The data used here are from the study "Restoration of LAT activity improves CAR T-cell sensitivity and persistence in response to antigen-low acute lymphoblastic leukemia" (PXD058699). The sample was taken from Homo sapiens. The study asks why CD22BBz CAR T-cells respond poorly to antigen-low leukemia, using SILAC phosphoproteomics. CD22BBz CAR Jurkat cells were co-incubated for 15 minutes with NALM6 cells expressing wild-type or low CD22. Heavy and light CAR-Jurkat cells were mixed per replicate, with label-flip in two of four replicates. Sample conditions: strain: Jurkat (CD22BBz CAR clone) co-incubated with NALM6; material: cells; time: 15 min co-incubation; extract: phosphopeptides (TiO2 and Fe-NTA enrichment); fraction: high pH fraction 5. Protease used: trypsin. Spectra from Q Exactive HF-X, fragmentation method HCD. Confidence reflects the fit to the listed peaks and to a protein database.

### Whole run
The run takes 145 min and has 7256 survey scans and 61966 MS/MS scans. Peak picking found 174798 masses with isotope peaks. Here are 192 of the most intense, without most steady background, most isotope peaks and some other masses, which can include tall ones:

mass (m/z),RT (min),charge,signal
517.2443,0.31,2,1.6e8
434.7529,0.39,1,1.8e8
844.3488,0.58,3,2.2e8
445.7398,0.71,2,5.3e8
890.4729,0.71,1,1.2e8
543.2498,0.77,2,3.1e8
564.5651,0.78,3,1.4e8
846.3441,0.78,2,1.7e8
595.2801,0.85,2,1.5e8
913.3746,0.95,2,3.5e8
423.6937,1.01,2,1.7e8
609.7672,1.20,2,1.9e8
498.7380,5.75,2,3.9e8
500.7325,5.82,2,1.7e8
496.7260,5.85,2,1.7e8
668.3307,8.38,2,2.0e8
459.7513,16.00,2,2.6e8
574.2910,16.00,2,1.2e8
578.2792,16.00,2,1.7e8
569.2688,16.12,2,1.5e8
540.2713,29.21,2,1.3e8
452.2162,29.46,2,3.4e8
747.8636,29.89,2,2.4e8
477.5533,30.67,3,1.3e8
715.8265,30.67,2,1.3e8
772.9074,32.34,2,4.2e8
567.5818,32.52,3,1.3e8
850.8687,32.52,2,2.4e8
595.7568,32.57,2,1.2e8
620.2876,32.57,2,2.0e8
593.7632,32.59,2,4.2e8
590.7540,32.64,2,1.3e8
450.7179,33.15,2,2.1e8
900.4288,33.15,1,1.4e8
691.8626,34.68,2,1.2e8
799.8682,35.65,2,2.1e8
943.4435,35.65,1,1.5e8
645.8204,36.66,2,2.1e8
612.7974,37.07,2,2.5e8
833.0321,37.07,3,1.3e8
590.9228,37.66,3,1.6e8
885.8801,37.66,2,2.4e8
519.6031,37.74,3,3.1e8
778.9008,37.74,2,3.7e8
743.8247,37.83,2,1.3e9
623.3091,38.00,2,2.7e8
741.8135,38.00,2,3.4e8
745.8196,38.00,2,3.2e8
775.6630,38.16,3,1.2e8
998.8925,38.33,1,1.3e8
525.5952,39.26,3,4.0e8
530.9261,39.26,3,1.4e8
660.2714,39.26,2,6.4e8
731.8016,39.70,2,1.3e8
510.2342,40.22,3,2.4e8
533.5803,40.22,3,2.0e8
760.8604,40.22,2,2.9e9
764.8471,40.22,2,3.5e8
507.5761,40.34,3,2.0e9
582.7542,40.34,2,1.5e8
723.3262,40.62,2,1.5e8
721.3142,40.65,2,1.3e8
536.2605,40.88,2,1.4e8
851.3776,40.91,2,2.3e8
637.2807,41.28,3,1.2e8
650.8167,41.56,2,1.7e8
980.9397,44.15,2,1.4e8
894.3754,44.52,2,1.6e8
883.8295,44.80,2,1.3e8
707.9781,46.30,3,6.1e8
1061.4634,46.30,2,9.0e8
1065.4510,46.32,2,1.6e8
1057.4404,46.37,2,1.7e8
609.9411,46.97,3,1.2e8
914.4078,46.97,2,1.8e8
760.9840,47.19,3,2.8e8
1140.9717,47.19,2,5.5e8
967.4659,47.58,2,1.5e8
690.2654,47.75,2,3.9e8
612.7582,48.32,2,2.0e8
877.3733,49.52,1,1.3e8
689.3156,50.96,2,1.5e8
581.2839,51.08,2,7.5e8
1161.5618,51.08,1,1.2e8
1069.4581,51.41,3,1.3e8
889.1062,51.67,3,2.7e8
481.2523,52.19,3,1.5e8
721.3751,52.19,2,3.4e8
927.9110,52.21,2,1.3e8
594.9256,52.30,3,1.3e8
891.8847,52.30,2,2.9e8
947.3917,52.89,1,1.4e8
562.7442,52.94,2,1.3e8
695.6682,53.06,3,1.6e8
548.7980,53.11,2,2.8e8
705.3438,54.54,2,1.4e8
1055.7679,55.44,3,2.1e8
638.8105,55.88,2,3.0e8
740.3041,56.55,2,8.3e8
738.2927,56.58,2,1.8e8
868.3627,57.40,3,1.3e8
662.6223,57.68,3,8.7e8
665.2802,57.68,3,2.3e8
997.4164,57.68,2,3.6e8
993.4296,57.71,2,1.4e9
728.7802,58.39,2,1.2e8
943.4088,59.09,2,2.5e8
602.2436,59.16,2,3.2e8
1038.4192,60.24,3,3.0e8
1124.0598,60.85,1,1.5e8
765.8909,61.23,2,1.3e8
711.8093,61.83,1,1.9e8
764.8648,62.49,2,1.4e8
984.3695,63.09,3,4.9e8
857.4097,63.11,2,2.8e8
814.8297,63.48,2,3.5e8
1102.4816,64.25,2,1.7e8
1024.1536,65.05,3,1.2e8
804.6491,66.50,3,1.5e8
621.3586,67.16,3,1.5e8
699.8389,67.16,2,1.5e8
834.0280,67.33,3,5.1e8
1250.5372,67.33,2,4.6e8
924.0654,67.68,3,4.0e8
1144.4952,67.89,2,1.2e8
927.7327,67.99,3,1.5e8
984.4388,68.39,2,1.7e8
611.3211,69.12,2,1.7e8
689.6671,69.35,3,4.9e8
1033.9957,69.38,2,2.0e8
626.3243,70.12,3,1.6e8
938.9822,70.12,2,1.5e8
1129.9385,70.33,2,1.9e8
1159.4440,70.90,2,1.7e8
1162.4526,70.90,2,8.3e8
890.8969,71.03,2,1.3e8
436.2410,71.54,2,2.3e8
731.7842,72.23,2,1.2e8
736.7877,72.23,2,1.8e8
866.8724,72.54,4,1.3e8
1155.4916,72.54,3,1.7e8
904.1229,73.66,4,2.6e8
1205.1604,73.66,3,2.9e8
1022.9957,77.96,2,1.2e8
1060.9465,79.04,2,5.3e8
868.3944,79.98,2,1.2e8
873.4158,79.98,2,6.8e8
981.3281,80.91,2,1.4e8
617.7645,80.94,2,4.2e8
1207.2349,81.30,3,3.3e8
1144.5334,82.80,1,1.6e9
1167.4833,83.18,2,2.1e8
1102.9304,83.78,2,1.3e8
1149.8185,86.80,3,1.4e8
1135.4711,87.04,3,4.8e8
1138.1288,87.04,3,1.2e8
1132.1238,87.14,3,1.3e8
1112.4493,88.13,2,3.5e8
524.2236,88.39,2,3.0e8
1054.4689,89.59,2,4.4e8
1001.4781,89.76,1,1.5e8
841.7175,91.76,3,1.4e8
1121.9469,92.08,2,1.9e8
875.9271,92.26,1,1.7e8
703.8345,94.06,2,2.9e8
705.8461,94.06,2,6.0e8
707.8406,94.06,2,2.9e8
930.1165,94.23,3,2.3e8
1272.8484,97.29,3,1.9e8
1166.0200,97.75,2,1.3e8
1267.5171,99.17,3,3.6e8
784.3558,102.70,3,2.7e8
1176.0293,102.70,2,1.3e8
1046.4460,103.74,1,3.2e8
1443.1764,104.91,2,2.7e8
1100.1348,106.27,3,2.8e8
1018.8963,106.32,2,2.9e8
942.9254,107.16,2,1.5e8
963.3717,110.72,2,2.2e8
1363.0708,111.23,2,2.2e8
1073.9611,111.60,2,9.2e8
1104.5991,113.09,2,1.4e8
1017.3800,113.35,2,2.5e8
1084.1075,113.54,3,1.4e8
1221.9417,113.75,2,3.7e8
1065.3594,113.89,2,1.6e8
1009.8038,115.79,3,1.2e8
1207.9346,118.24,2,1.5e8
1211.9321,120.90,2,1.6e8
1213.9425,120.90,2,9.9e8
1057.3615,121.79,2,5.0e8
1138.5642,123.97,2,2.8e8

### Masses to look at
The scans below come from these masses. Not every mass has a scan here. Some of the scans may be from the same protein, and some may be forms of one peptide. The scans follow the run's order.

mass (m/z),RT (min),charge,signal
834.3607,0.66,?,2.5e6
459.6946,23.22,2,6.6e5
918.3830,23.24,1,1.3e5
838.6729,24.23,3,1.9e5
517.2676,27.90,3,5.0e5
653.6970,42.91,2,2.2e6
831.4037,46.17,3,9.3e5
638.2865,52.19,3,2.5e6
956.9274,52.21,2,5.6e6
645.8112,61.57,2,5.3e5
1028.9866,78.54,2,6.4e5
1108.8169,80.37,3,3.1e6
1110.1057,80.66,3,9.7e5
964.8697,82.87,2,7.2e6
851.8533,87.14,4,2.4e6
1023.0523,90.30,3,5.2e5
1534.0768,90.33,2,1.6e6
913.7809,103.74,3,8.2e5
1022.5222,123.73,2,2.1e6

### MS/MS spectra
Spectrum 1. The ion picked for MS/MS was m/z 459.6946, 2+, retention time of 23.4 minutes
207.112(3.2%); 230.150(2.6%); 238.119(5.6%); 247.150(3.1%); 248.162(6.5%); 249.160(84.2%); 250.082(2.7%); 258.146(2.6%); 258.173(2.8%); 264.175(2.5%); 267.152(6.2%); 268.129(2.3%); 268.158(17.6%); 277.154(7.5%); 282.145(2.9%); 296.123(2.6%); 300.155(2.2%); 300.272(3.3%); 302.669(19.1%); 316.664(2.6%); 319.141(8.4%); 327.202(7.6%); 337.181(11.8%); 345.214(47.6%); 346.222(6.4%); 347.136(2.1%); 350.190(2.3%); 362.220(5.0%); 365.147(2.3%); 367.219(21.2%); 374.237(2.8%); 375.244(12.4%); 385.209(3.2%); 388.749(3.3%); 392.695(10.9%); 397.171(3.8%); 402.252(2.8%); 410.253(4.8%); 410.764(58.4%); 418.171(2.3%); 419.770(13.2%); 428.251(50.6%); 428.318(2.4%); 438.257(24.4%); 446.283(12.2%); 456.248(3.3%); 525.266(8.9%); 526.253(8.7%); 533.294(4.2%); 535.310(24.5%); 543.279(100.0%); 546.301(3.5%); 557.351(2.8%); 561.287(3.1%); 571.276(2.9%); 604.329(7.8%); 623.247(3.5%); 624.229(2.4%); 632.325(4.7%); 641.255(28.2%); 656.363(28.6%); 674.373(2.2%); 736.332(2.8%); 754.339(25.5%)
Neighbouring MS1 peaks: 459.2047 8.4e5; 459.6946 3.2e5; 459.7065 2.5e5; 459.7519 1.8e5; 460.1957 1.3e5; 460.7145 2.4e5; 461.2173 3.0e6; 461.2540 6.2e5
First choice: ESS(+79.97)PAWR(+6.02)
Probability: 95%
Could also be: -
Fragment matches: y4 = 535.31, y3 = 438.26, y2 = 367.22, y5-H3PO4++ = 302.67, y4++ = 268.16, y5-H3PO4 = 604.33, y2-NH3 = 350.19

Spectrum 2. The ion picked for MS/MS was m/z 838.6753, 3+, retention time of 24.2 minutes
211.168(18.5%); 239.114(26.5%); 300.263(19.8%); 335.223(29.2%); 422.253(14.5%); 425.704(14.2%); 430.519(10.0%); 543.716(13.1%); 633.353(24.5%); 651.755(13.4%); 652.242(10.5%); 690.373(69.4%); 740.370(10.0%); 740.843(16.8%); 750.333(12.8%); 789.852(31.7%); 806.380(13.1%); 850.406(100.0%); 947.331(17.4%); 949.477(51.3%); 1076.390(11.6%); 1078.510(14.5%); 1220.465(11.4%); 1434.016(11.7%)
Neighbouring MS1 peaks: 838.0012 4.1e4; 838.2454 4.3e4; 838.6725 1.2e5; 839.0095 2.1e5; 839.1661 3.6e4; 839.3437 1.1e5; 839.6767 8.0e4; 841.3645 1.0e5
First choice: HTPNTS(+79.97)DNEGSDTEVC(+57.02)GPNSPSK(+4.03)
Probability: 50%
Could also be: HTPNT(+79.97)SDNEGSDTEVC(+57.02)GPNSPSK(+4.03) (confidence 25%); HTPNTSDNEGS(+79.97)DTEVC(+57.02)GPNSPSK(+4.03) (confidence 5%); HT(+79.97)PNTSDNEGSDTEVC(+57.02)GPNSPSK(+4.03) (confidence 5%)
Too few site-determining ions to place the modification firmly.
Fragment matches (top candidate): y8 = 850.41, y7 = 690.37, y9 = 949.48, y3 = 335.22, b2 = 239.11, y6 = 633.35, b8 = 947.33, y4 = 422.25, y10 = 1078.51, y8++ = 425.70

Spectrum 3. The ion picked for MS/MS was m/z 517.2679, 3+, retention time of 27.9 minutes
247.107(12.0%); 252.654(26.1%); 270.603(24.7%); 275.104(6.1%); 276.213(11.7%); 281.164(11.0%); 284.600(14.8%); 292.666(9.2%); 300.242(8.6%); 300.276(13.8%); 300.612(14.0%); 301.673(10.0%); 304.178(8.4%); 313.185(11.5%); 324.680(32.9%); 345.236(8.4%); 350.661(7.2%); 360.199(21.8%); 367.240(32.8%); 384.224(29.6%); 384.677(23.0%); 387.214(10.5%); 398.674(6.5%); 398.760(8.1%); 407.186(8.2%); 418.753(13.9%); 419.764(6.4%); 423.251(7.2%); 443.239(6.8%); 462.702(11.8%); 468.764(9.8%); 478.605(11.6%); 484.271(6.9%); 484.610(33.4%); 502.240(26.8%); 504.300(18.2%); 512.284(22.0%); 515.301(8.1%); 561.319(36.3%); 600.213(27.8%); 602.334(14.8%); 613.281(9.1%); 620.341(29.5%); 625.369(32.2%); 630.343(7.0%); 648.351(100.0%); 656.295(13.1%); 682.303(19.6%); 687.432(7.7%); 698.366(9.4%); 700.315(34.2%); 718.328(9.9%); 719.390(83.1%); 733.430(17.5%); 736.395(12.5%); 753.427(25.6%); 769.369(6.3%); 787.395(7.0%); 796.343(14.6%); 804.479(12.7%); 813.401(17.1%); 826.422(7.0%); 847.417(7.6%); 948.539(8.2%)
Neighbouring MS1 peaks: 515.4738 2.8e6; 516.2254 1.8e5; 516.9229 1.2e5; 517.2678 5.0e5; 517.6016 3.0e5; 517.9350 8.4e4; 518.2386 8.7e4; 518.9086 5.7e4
First choice: R(+6.02)LS(+79.97)STSLASGHSVR(+6.02)
Probability: 75%
Could also be: R(+6.02)LSS(+79.97)TSLASGHSVR(+6.02) (confidence 20%)
Too few site-determining ions to place the modification firmly.
Fragment matches (top candidate): y6 = 648.35, y7 = 719.39, y5 = 561.32, b6-H2O = 700.32, precursor-H3PO4+++ = 484.61, y6++ = 324.68, y3 = 367.24, b6-H3PO4 = 620.34, y4++ = 252.65, y7++ = 360.20, y4 = 504.30, b7-H3PO4 = 733.43, b7-H2O = 813.40, b2 = 276.21, y5++ = 281.16, b6 = 718.33, b5-H2O = 613.28, b3-H3PO4 = 345.24, b6-H2O++ = 350.66, y6-H2O = 630.34

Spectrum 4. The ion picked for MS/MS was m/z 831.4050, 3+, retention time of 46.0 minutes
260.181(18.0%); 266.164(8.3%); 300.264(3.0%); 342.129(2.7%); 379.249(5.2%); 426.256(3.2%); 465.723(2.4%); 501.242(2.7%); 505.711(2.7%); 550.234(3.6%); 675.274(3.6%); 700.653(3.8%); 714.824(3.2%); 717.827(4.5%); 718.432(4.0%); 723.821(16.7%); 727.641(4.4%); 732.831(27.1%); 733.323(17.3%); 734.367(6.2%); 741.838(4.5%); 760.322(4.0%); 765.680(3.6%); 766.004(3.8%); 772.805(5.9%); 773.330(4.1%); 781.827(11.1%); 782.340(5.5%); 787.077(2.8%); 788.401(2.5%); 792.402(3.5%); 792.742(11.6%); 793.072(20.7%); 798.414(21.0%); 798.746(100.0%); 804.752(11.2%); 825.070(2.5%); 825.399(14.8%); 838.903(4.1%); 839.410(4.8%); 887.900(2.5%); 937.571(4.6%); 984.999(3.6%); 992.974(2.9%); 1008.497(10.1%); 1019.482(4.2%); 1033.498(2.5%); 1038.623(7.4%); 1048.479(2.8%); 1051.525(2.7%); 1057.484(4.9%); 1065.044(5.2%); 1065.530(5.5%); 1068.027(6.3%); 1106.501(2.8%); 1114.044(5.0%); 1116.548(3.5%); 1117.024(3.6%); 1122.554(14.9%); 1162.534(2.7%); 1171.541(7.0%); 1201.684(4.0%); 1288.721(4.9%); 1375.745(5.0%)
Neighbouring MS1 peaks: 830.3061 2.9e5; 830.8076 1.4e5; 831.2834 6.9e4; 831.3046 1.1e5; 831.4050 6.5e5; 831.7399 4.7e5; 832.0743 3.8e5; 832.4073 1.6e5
First choice: R(+6.02)PPS(+79.97)SSSSSSASSYTGR(+6.02)PIELDK(+4.03)
Probability: 35%
Could also be: R(+6.02)PPSSSSSS(+79.97)SASSYTGR(+6.02)PIELDK(+4.03) (confidence 25%); R(+6.02)PPSSSSSSS(+79.97)ASSYTGR(+6.02)PIELDK(+4.03) (confidence 20%); R(+6.02)PPSS(+79.97)SSSSSASSYTGR(+6.02)PIELDK(+4.03) (confidence 5%)
Too few site-determining ions to place the modification firmly.
Fragment matches (top candidate): precursor-H3PO4+++ = 798.75, b2 = 260.18, b22-H3PO4++ = 1122.55, precursor-H2O+++ = 825.40, b20-H3PO4++ = 1008.50, y2 = 266.16, y9 = 1038.62, b22++ = 1171.54, y21-H3PO4++ = 1068.03, y3 = 379.25, b21-H3PO4++ = 1065.04, y12 = 1375.75, b21++ = 1114.04, b20++ = 1057.48, y11 = 1288.72, b17-H3PO4++ iso1 = 839.41, y8 = 937.57, b11-H3PO4 = 1019.48, b17-H3PO4++ = 838.90, y10 = 1201.68, y6 = 718.43, y21++ = 1117.02, b11-H2O++ = 550.23, y19++ = 985.00, y22-H3PO4++ = 1116.55, b4-H3PO4 = 426.26, b19++ = 992.97, b12-H3PO4 = 1106.50, b20-H2O++ = 1048.48, b22-H2O++ = 1162.53, b17++ = 887.90

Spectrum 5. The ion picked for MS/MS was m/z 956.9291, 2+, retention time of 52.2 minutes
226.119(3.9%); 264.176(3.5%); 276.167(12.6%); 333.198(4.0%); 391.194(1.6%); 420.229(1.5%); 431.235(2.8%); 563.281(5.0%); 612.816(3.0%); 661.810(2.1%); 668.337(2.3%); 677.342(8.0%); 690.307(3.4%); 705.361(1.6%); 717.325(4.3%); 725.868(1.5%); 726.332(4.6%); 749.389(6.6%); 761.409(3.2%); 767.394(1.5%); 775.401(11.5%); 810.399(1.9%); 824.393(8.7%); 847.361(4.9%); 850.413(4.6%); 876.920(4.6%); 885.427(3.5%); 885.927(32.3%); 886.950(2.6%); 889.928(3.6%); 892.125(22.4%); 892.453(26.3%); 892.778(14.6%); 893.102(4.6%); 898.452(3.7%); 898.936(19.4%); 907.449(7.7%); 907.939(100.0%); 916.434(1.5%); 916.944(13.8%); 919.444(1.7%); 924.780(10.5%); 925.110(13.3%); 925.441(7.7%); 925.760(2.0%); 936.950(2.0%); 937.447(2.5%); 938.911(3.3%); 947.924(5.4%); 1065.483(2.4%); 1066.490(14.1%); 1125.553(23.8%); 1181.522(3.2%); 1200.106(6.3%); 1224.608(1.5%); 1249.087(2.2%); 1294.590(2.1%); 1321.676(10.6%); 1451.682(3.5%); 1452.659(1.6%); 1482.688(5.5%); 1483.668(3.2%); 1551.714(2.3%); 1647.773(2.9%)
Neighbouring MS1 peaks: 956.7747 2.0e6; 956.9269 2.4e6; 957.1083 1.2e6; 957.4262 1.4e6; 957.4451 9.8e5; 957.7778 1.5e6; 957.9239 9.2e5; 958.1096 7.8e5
First choice: R(+6.02)TS(+79.97)STLDSEGTFNSYR(+6.02)
Probability: 90%
Could also be: -
Fragment matches: precursor-H3PO4++ = 907.94, y9 = 1066.49, b7-H3PO4 = 749.39, y13 = 1482.69, precursor-H2O++ = 947.92, b7 = 847.36, y7 = 850.41, b3-H3PO4 = 333.20, b2 = 264.18, y10 = 1181.52, y3 = 431.24, y14-H3PO4 = 1551.71, y11 = 1294.59, b4-H3PO4 = 420.23

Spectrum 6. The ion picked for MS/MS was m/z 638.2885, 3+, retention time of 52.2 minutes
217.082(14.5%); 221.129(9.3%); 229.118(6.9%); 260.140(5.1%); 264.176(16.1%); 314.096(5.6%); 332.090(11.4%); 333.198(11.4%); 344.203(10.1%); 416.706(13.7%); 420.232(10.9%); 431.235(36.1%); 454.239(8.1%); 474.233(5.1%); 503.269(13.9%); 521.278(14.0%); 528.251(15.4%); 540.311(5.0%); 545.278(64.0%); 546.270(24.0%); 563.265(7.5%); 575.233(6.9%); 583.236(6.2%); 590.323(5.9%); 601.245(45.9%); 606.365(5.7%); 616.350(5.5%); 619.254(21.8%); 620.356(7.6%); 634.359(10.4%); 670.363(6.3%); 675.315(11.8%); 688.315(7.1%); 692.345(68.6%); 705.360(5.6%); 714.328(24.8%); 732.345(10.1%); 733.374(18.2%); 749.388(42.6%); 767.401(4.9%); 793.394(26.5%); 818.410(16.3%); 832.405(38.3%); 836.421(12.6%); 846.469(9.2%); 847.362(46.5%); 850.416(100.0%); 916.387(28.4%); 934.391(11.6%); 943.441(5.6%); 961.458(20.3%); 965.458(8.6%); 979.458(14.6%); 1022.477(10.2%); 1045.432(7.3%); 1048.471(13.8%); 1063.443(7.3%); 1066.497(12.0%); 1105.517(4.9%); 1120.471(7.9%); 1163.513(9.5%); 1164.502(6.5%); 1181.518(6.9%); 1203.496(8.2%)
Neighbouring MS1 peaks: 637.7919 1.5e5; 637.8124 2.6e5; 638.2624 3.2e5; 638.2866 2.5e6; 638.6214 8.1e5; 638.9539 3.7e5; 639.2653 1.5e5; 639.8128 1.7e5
The same neutral mass as scan 5, at another charge and at about the same time. Recurring here: that scan's b2, b7, y3, y7, y9 and y10.
First choice: R(+6.02)TS(+79.97)STLDSEGTFNSYR(+6.02)
Probability: 80%
Could also be: R(+6.02)TSS(+79.97)TLDSEGTFNSYR(+6.02) (confidence 10%); R(+6.02)T(+79.97)SSTLDSEGTFNSYR(+6.02) (confidence 5%)
Too few site-determining ions to place the modification firmly.
Fragment matches (top candidate): y7 = 850.42, y5 = 692.35, y4 = 545.28, b7 = 847.36, b5-H2O = 601.25, b7-H3PO4 = 749.39, y7-H2O = 832.41, y3 = 431.24, b8-H2O = 916.39, y6 = 793.39, b6-H2O = 714.33, b5 = 619.25, b2 = 264.18, y4-NH3 = 528.25, y8 = 979.46, int. SE = 217.08, b5-H3PO4 = 521.28, y9-H2O = 1048.47, y7-H2O++ = 416.71, b8-H3PO4 = 836.42, y9 = 1066.50, y5-NH3 = 675.32, b8 = 934.39, b3-H3PO4 = 333.20, b4-H3PO4 = 420.23, b6-H3PO4 = 634.36, b10-H3PO4 = 1022.48, b6 = 732.35, y2 = 344.20, y10-H2O = 1163.51, b9-H3PO4 = 965.46, b11-H2O = 1203.50, b10 = 1120.47, b9 = 1063.44, b9-H2O = 1045.43, int. LD = 229.12, y10 = 1181.52

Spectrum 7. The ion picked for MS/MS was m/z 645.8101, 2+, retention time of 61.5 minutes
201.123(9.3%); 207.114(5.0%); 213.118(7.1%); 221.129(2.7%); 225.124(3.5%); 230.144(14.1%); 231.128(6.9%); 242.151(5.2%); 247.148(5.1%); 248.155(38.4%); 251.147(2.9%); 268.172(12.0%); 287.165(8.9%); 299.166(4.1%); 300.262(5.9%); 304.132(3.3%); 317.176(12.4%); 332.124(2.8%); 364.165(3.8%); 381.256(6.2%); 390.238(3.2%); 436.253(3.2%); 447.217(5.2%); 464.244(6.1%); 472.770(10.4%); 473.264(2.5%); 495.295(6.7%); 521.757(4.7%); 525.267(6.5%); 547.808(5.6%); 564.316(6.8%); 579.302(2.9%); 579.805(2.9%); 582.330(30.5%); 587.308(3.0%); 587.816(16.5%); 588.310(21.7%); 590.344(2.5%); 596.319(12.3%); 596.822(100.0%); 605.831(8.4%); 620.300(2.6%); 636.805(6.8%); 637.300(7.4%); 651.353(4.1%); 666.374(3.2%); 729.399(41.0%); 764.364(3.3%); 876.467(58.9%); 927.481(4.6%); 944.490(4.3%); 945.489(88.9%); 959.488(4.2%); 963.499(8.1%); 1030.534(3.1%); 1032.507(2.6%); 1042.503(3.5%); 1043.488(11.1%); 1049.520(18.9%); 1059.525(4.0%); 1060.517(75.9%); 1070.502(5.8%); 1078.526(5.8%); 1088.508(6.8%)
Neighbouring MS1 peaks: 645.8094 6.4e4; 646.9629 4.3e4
First choice: K(+4.03)DS(+79.97)FFSNISR(+6.02)
Probability: 99%
Could also be: -
Fragment matches: precursor-H3PO4++ = 596.82, y8-H3PO4 = 945.49, y9-H3PO4 = 1060.52, y7 = 876.47, y6 = 729.40, b2 = 248.16, y5 = 582.33, b2-H2O = 230.14, b3-H3PO4 = 317.18, y2 = 268.17, int. IS = 201.12, precursor-NH3++ = 637.30, b2-NH3 = 231.13, precursor-H2O++ = 636.81, y5-H2O = 564.32, y4 = 495.30, y3 = 381.26, b4-H3PO4 = 464.24, y2-NH3 = 251.15

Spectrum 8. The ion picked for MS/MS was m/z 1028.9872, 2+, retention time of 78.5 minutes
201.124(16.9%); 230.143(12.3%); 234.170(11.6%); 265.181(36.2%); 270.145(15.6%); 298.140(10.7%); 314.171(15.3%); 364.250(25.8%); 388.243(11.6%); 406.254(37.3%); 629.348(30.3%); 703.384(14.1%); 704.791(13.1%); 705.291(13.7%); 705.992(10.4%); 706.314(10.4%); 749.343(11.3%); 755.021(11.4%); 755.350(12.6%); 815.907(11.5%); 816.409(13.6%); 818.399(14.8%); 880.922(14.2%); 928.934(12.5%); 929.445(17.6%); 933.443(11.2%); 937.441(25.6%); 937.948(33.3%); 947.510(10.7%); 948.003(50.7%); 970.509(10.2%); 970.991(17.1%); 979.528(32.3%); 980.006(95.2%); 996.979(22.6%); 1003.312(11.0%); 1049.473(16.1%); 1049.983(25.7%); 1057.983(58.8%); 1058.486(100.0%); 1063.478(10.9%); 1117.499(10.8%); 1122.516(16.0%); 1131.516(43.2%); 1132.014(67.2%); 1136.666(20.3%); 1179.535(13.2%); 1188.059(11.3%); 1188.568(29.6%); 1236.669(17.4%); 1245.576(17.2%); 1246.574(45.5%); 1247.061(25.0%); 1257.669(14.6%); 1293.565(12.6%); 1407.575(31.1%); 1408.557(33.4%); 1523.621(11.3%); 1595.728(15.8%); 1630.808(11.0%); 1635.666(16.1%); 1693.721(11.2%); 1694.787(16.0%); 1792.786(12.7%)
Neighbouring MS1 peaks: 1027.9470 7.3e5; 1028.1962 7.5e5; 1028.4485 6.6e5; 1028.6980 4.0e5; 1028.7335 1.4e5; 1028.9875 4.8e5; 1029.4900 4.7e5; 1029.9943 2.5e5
First choice: S(+79.97)SLGDM(+15.99)FSPIR(+6.02)DDAVVNK(+4.03)
Probability: 45%
Could also be: SSLGDM(+15.99)FS(+79.97)PIR(+6.02)DDAVVNK(+4.03) (confidence 25%)
Too few site-determining ions to place the modification firmly.
Fragment matches (top candidate): precursor-H3PO4++ = 980.01, y2 = 265.18, y3 = 364.25, y10 = 1136.67, b15-H3PO4 = 1595.73, b3-H3PO4 = 270.15, b12++ iso1 = 705.29, b12++ = 704.79, b16 = 1792.79, b11 = 1293.57, b13 = 1523.62, b15 = 1693.72

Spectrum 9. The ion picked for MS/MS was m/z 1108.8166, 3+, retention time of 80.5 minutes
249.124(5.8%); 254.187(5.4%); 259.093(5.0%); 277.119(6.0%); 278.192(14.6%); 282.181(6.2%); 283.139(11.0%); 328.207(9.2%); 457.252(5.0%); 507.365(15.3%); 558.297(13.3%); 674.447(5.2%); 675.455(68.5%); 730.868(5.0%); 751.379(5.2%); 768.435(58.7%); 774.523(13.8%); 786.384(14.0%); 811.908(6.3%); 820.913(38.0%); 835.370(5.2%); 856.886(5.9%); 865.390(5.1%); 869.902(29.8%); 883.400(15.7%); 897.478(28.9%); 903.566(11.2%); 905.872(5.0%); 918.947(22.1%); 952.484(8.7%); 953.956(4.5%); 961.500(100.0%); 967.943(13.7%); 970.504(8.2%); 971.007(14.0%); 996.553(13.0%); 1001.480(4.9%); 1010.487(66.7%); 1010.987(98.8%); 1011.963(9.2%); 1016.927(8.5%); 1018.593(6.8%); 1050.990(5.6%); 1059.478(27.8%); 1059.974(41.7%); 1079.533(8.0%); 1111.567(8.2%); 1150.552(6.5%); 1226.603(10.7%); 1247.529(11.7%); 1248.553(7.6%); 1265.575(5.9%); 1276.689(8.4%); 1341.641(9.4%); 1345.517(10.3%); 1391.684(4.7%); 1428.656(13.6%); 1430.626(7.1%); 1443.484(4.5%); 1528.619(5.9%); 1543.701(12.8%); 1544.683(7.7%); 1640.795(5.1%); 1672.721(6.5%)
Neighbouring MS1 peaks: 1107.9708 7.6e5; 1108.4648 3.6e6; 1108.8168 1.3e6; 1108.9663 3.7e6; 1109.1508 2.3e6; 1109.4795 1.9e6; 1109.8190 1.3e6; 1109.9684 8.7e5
First choice: FEEESK(+4.03)EPVADEEEEDSDDDVEPITEFR(+6.02)
Probability: 99%
Could also be: -
Fragment matches: y6 = 768.44, y7 = 897.48, b7 = 883.40, y12 = 1428.66, y4 = 558.30, y8 = 996.55, y13 = 1543.70, y10 = 1226.60, y11 = 1341.64, y2 = 328.21, y9 = 1111.57, b9 = 1079.53, b11-NH3 = 1248.55, b10 = 1150.55, y14 = 1672.72, b2 = 277.12, b11 = 1265.58, a2 = 249.12, b7-H2O = 865.39, y3 = 457.25

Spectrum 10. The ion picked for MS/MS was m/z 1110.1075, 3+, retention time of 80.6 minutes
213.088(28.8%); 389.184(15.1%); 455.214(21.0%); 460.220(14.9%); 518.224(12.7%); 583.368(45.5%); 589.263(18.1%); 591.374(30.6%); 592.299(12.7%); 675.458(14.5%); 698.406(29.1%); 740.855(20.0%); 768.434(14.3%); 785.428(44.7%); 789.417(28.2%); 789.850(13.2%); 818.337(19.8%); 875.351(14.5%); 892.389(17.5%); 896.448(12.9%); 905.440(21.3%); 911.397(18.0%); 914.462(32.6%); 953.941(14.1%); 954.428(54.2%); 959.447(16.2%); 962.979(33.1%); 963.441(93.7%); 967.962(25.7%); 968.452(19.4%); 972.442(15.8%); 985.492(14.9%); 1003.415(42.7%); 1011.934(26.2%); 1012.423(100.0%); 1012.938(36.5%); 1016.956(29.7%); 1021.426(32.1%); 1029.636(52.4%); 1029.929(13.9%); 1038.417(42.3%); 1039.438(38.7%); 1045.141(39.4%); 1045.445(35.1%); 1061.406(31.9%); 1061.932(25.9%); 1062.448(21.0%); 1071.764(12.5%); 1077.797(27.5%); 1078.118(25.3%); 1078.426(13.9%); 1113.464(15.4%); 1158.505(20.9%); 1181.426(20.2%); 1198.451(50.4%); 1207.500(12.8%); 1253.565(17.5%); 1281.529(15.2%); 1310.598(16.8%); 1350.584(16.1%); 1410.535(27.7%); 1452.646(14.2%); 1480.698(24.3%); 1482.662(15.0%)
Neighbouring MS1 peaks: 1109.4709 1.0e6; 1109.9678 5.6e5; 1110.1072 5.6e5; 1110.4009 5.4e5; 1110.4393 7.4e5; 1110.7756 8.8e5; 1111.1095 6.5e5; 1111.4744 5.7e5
First choice: APYQENDGYC(+57.02)PDLELS(+79.97)DS(+79.97)EAESDGNK(+4.03)EK(+4.03)
Probability: 90%
Could also be: -
Fragment matches: b10 = 1198.45, y5 = 583.37, y7 = 785.43, b9 = 1038.42, y8 = 914.46, y18-H3PO4++ = 1016.96, b12 = 1410.54, int. PDLE = 455.21, b10-NH3 = 1181.43, b7 = 818.34, b5 = 589.26, y11 = 1281.53, int. PYQ = 389.18, y9 = 985.49, b4 = 460.22, b8 = 875.35, y14-H3PO4++ = 789.85, y8-H2O = 896.45, int. PYQE = 518.22, y11-H3PO4++ = 592.30

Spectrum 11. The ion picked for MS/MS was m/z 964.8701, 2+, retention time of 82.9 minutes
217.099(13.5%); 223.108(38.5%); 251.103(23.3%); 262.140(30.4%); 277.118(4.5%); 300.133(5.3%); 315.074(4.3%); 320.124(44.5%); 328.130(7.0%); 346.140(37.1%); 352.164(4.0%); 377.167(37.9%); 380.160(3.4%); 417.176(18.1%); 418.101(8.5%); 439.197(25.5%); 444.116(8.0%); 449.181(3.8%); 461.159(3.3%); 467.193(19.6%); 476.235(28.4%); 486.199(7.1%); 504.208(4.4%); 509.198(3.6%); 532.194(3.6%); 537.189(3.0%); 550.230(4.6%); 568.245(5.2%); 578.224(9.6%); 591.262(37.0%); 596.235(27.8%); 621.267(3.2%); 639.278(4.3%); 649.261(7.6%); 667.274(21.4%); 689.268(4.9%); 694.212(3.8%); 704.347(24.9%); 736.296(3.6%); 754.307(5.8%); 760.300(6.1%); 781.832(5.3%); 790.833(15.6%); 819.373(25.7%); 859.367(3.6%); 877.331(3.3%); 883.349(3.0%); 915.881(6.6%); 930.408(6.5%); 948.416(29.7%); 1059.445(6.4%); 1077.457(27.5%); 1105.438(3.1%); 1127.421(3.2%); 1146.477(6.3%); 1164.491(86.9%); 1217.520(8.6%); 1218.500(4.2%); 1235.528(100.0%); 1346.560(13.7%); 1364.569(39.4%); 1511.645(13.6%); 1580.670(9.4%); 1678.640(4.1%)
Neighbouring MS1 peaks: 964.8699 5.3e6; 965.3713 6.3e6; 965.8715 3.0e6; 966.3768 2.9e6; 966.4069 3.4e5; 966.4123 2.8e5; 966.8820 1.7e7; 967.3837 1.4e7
First choice: SYS(+79.97)FEASEEDLDVDDK
Probability: 99%
Could also be: -
Fragment matches: y11 = 1235.53, y10 = 1164.49, b3-H3PO4 = 320.12, y12 = 1364.57, a2 = 223.11, y3 = 377.17, y5 = 591.26, y2 = 262.14, y8 = 948.42, y4 = 476.24, b5-H3PO4 = 596.24, y9 = 1077.46, y7 = 819.37, y6 = 704.35, b2 = 251.10, b6-H3PO4 = 667.27, b4-H3PO4 = 467.19, y14-H3PO4++ = 790.83, y12-H2O = 1346.56, y13 = 1511.65, y14-H3PO4 = 1580.67, y11-H2O = 1217.52, b3 = 418.10, int. S(+79.97)FE = 444.12, precursor-H3PO4++ = 915.88, y8-H2O = 930.41, y9-H2O = 1059.45, y10-H2O = 1146.48, b7-H3PO4 = 754.31, int. FE = 277.12, int. S(+79.97)F = 315.07, y11-NH3 = 1218.50, y14 = 1678.64, b5 = 694.21, b10-H3PO4 = 1127.42, b8-H3PO4 = 883.35

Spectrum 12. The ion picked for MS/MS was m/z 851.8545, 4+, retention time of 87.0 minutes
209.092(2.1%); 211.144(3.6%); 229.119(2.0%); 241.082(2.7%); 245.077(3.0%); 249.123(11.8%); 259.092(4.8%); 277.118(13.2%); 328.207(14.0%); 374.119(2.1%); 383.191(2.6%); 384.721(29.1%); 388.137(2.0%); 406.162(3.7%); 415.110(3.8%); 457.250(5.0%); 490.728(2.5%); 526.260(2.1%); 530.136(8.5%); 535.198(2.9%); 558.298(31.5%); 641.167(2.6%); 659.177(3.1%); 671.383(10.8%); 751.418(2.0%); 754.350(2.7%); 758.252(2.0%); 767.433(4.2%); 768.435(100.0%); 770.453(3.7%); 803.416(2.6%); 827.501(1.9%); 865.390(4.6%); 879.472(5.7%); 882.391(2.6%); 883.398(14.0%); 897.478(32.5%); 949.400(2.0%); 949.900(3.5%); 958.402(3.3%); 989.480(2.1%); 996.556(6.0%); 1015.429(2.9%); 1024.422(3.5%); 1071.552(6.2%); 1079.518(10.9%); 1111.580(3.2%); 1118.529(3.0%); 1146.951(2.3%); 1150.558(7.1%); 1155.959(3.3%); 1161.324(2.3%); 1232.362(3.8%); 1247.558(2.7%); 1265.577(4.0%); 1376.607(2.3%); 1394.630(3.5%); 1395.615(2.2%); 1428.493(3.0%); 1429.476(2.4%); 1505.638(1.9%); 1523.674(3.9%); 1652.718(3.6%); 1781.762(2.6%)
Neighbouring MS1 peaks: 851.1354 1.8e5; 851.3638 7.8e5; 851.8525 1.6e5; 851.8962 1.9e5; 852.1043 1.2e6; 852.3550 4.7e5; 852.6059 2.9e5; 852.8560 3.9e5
Compared with scan 9, the neutral mass is about 79.96 Da heavier. Recurring here: scan 9's b11, y2, y3, y4, y6, y7, y8 and y9.
First choice: FEEESK(+4.03)EPVADEEEEDS(+79.97)DDDVEPITEFR(+6.02)
Probability: 99%
Could also be: -
Fragment matches: y6 = 768.44, y7 = 897.48, y4 = 558.30, y6++ = 384.72, y2 = 328.21, b7 = 883.40, b2 = 277.12, a2 = 249.12, b9 = 1079.52, y5 = 671.38, b10 = 1150.56, y8 = 996.56, y7-H2O = 879.47, y3 = 457.25, int. EE = 259.09, b7-H2O = 865.39, b11 = 1265.58, b13 = 1523.67, b3 = 406.16, int. PI = 211.14, b14 = 1652.72, b12 = 1394.63, y9 = 1111.58, int. DE = 245.08, b4 = 535.20, int. EE-H2O = 241.08, b6 = 754.35, int. PVAD = 383.19, b15 = 1781.76, b8++ = 490.73, b12-H2O = 1376.61, int. DEE = 374.12, int. EEE = 388.14, int. VE = 229.12

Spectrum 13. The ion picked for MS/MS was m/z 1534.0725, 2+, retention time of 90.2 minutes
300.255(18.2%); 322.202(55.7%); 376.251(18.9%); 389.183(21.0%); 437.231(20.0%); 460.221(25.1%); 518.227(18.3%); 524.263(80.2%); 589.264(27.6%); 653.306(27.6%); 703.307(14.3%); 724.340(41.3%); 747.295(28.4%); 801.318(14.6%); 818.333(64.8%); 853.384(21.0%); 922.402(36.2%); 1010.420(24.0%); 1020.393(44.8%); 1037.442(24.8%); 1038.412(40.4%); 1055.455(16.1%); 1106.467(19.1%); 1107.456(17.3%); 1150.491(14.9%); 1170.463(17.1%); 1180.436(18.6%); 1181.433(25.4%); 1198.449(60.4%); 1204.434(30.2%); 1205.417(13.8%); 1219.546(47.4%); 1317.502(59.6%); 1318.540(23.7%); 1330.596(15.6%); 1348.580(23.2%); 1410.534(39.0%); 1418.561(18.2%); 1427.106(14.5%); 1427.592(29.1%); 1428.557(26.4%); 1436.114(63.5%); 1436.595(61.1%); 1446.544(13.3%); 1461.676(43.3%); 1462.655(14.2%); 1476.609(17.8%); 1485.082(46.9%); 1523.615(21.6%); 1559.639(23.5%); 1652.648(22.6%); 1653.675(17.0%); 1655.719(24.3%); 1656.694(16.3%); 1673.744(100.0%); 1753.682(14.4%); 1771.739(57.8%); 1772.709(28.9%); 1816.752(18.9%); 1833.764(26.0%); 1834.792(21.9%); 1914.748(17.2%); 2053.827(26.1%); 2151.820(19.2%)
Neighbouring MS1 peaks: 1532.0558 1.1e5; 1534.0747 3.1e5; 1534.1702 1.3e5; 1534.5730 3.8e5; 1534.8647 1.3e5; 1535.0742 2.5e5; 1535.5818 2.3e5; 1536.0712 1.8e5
Compared with scan 10, this peptide measures about 261.17 Da lighter. Shared peaks include that scan's b4, b5, b7, b9, b10 and b12. Shifted by that mass: scan 10's y5 to 322.20 (y3 here), y7 to 524.26 (y5 here), y8 to 653.31 (y6 here).
First choice: APYQENDGYC(+57.02)PDLELS(+79.97)DS(+79.97)EAESDGNK(+4.03)
Probability: 99%
Could also be: -
Fragment matches: y5 = 524.26, b7 = 818.33, b10 = 1198.45, y16-H3PO4 = 1771.74, y3 = 322.20, precursor-H3PO4++ = 1485.08, y9 = 1020.39, y7 = 724.34, b9 = 1038.41, b12 = 1410.53, y9-H3PO4 = 922.40, y11-H3PO4 = 1204.43, int. PYQEND = 747.30, y6 = 653.31, b5 = 589.26, b10-NH3 = 1181.43, b4 = 460.22, y10-H3PO4 = 1037.44, a9 = 1010.42, y14-H3PO4 = 1559.64, b14 = 1652.65, b13 = 1523.62, y8 = 853.38, int. PYQ = 389.18, y4 = 437.23, b10-H2O = 1180.44, int. PYQE = 518.23, b16-H2O = 1914.75, a10 = 1170.46, b6 = 703.31

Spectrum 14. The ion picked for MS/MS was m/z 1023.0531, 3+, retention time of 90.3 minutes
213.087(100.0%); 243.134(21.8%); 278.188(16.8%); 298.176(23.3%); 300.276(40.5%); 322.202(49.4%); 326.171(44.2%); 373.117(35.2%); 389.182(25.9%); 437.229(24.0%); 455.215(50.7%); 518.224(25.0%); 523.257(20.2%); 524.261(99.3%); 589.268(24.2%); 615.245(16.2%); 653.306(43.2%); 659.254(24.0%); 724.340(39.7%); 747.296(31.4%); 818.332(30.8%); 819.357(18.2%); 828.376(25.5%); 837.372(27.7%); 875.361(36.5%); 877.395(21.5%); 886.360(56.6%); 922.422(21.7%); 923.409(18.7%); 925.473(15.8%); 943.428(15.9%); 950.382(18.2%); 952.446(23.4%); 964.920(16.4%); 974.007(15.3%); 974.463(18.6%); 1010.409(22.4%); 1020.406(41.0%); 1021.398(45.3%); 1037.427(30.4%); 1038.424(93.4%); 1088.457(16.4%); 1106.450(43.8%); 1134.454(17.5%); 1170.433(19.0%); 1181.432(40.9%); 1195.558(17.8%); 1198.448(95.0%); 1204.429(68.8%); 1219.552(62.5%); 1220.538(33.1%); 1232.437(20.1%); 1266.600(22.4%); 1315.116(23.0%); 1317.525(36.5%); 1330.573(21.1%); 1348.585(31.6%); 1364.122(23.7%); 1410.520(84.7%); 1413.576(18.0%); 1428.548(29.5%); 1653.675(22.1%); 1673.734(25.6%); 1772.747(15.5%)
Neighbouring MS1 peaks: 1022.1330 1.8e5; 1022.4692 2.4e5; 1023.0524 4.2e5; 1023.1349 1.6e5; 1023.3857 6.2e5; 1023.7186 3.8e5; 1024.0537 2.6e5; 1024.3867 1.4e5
Same neutral mass as scan 13, at another charge and at about the same time. The peaks in common include that scan's b9, b10, b12, y3, y4, y5, y6 and y7.
First choice: APYQENDGYC(+57.02)PDLELS(+79.97)DS(+79.97)EAESDGNK(+4.03)
Probability: 99%
Could also be: -
Fragment matches: int. PD = 213.09, y5 = 524.26, b10 = 1198.45, b9 = 1038.42, b12 = 1410.52, y11-H3PO4 = 1204.43, y16-H3PO4++ = 886.36, int. PDLE = 455.22, y3 = 322.20, b9-NH3 = 1021.40, int. PDL = 326.17, y6 = 653.31, b9-H2O = 1020.41, b10-NH3 = 1181.43, y7 = 724.34, y12-H3PO4 = 1317.53, b8 = 875.36, int. C(+57.02)PD = 373.12, int. PYQEND = 747.30, b7 = 818.33, y10-H3PO4 = 1037.43, int. PYQ = 389.18, int. PYQE = 518.22, b5 = 589.27, y4 = 437.23, int. LE = 243.13

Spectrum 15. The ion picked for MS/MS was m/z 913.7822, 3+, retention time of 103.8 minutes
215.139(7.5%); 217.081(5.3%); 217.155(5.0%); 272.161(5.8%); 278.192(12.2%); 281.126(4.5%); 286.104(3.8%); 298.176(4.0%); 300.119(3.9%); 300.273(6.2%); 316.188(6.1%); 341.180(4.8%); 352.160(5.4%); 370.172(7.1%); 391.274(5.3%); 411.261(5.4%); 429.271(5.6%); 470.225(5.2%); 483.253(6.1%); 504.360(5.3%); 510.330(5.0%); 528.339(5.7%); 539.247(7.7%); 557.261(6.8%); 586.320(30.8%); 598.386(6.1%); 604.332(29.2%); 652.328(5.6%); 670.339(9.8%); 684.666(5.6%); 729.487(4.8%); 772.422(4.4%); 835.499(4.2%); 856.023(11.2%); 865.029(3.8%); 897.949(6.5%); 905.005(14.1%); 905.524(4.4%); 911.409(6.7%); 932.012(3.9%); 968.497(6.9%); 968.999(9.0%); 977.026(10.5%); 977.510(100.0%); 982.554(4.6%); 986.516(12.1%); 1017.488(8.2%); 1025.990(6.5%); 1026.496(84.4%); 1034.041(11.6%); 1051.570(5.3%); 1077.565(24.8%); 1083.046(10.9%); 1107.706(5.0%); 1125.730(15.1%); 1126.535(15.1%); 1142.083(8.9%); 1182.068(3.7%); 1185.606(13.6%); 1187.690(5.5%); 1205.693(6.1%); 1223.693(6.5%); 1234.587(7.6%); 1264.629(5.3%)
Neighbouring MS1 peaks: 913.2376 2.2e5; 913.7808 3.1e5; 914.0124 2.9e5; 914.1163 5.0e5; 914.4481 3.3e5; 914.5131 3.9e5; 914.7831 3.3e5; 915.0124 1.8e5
First choice: LGTSESLPC(+57.02)TAEELSR(+6.02)S(+79.97)TTELLPR(+6.02)
Probability: 40%
Could also be: LGTSESLPC(+57.02)TAEELS(+79.97)R(+6.02)STTELLPR(+6.02) (confidence 30%); LGTSESLPC(+57.02)T(+79.97)AEELSR(+6.02)STTELLPR(+6.02) (confidence 10%)
Too few site-determining ions to place the modification firmly.
Fragment matches (top candidate): y17-H3PO4++ = 977.51, y17++ = 1026.50, y19-H3PO4++ = 1077.57, y21-H3PO4++ = 1185.61, y2 = 278.19, y18-H3PO4++ = 1034.04, y18++ = 1083.05, b7-H2O = 670.34, y20-H3PO4++ = 1142.08, y17-H2O++ = 1017.49, y21++ = 1234.59, b6-H2O = 557.26, y15++ = 897.95, b3 = 272.16, y23-H3PO4++ = 1264.63, y4 = 504.36, y3 = 391.27, int. SE = 217.08, b5-H2O = 470.23, b4-H2O = 341.18, y7 = 835.50, int. SLP = 298.18, y20-H2O++ = 1182.07

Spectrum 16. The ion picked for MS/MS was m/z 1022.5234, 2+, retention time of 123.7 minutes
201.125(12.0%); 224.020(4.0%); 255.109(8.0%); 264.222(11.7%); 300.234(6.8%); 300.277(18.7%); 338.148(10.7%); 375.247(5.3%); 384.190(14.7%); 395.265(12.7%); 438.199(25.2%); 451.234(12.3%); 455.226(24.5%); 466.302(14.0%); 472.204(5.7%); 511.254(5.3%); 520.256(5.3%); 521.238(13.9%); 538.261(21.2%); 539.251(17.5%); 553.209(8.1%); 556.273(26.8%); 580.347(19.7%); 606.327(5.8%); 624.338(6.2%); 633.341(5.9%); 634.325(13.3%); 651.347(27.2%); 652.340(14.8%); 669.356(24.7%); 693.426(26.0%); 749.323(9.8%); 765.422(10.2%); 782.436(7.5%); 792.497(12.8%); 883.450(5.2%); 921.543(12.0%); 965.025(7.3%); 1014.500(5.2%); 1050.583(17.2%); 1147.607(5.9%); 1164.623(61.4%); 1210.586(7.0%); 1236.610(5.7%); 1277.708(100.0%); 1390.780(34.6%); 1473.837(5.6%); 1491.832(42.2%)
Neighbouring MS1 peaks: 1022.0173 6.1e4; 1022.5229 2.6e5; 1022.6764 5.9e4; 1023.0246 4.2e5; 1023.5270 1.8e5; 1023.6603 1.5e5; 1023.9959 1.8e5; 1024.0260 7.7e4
First choice: SLS(+79.97)NATIINEEVLNAMLK(+4.03)
Probability: 95%
Could also be: -
Fragment matches: y11 = 1277.71, y10 = 1164.62, y13 = 1491.83, y12 = 1390.78, b6-H3PO4 = 556.27, y6 = 693.43, b7-H3PO4 = 669.36, b5-H3PO4 = 455.23, y5 = 580.35, y9 = 1050.58, b4-H3PO4 = 384.19, y4 = 466.30, y7 = 792.50, y3 = 395.27, y8 = 921.54, b2 = 201.13, y2 = 264.22, b7-H2O = 749.32, b5 = 553.21, b8-H3PO4 = 782.44, y10-NH3 = 1147.61, int. NEEV = 472.20, y13-H2O = 1473.84

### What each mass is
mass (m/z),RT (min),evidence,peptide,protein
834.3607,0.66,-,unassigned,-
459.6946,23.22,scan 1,ESS(+79.97)PAWR(+6.02),JADE3
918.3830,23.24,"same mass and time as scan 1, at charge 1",ESS(+79.97)PAWR(+6.02),JADE3
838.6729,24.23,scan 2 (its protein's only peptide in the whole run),HTPNTS(+79.97)DNEGSDTEVC(+57.02)GPNSPSK(+4.03) (site uncertain),PDZD8 (rests on one peptide)
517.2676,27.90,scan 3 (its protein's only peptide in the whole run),R(+6.02)LS(+79.97)STSLASGHSVR(+6.02) (site uncertain),PRKD2 (rests on one peptide)
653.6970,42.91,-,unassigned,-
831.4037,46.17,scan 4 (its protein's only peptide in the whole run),R(+6.02)PPS(+79.97)SSSSSSASSYTGR(+6.02)PIELDK(+4.03) (site uncertain),PRKD2 (rests on one peptide)
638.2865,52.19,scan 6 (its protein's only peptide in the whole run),R(+6.02)TS(+79.97)STLDSEGTFNSYR(+6.02) (site uncertain),TBC1D5 (rests on one peptide)
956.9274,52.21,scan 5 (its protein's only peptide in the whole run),R(+6.02)TS(+79.97)STLDSEGTFNSYR(+6.02),TBC1D5 (rests on one peptide)
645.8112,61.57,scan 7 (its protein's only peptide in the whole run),K(+4.03)DS(+79.97)FFSNISR(+6.02),TBC1D5 (rests on one peptide)
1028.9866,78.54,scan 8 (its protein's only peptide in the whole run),S(+79.97)SLGDM(+15.99)FSPIR(+6.02)DDAVVNK(+4.03) (only a guess),"NEDD1, if the peptide is right (rests on one peptide)"
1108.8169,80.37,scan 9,FEEESK(+4.03)EPVADEEEEDSDDDVEPITEFR(+6.02),CLNS1A
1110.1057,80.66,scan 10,APYQENDGYC(+57.02)PDLELS(+79.97)DS(+79.97)EAESDGNK(+4.03)EK(+4.03),JADE3
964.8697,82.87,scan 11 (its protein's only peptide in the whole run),SYS(+79.97)FEASEEDLDVDDK,HMBOX1 (rests on one peptide)
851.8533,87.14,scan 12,FEEESK(+4.03)EPVADEEEEDS(+79.97)DDDVEPITEFR(+6.02),CLNS1A
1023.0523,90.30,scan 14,APYQENDGYC(+57.02)PDLELS(+79.97)DS(+79.97)EAESDGNK(+4.03),JADE3
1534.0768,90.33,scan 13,APYQENDGYC(+57.02)PDLELS(+79.97)DS(+79.97)EAESDGNK(+4.03),JADE3
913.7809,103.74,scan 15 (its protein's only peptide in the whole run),LGTSESLPC(+57.02)TAEELSR(+6.02)S(+79.97)TTELLPR(+6.02) (only a guess),"PRKD2, if the peptide is right (rests on one peptide)"
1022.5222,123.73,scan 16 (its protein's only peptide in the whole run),SLS(+79.97)NATIINEEVLNAMLK(+4.03),SRP54 (rests on one peptide)

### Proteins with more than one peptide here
- Scans 1, 10, 13 and 14: 3 peptides of Protein Jade-3 (JADE3, Q92613). These scans cover residues 618-624 and 759-786 of its 823 residues.
- Scans 3 and 4: 2 peptides of Serine/threonine-protein kinase D2 (PRKD2, Q9BZL6). These scans cover residues 195-208 and 233-255 of its 878 residues. Scan 15 may belong here too.
- Scans 5, 6 and 7: 2 peptides of TBC1 domain family member 5 (TBC1D5, Q92609). These scans cover residues 41-56 and 562-571 of its 795 residues.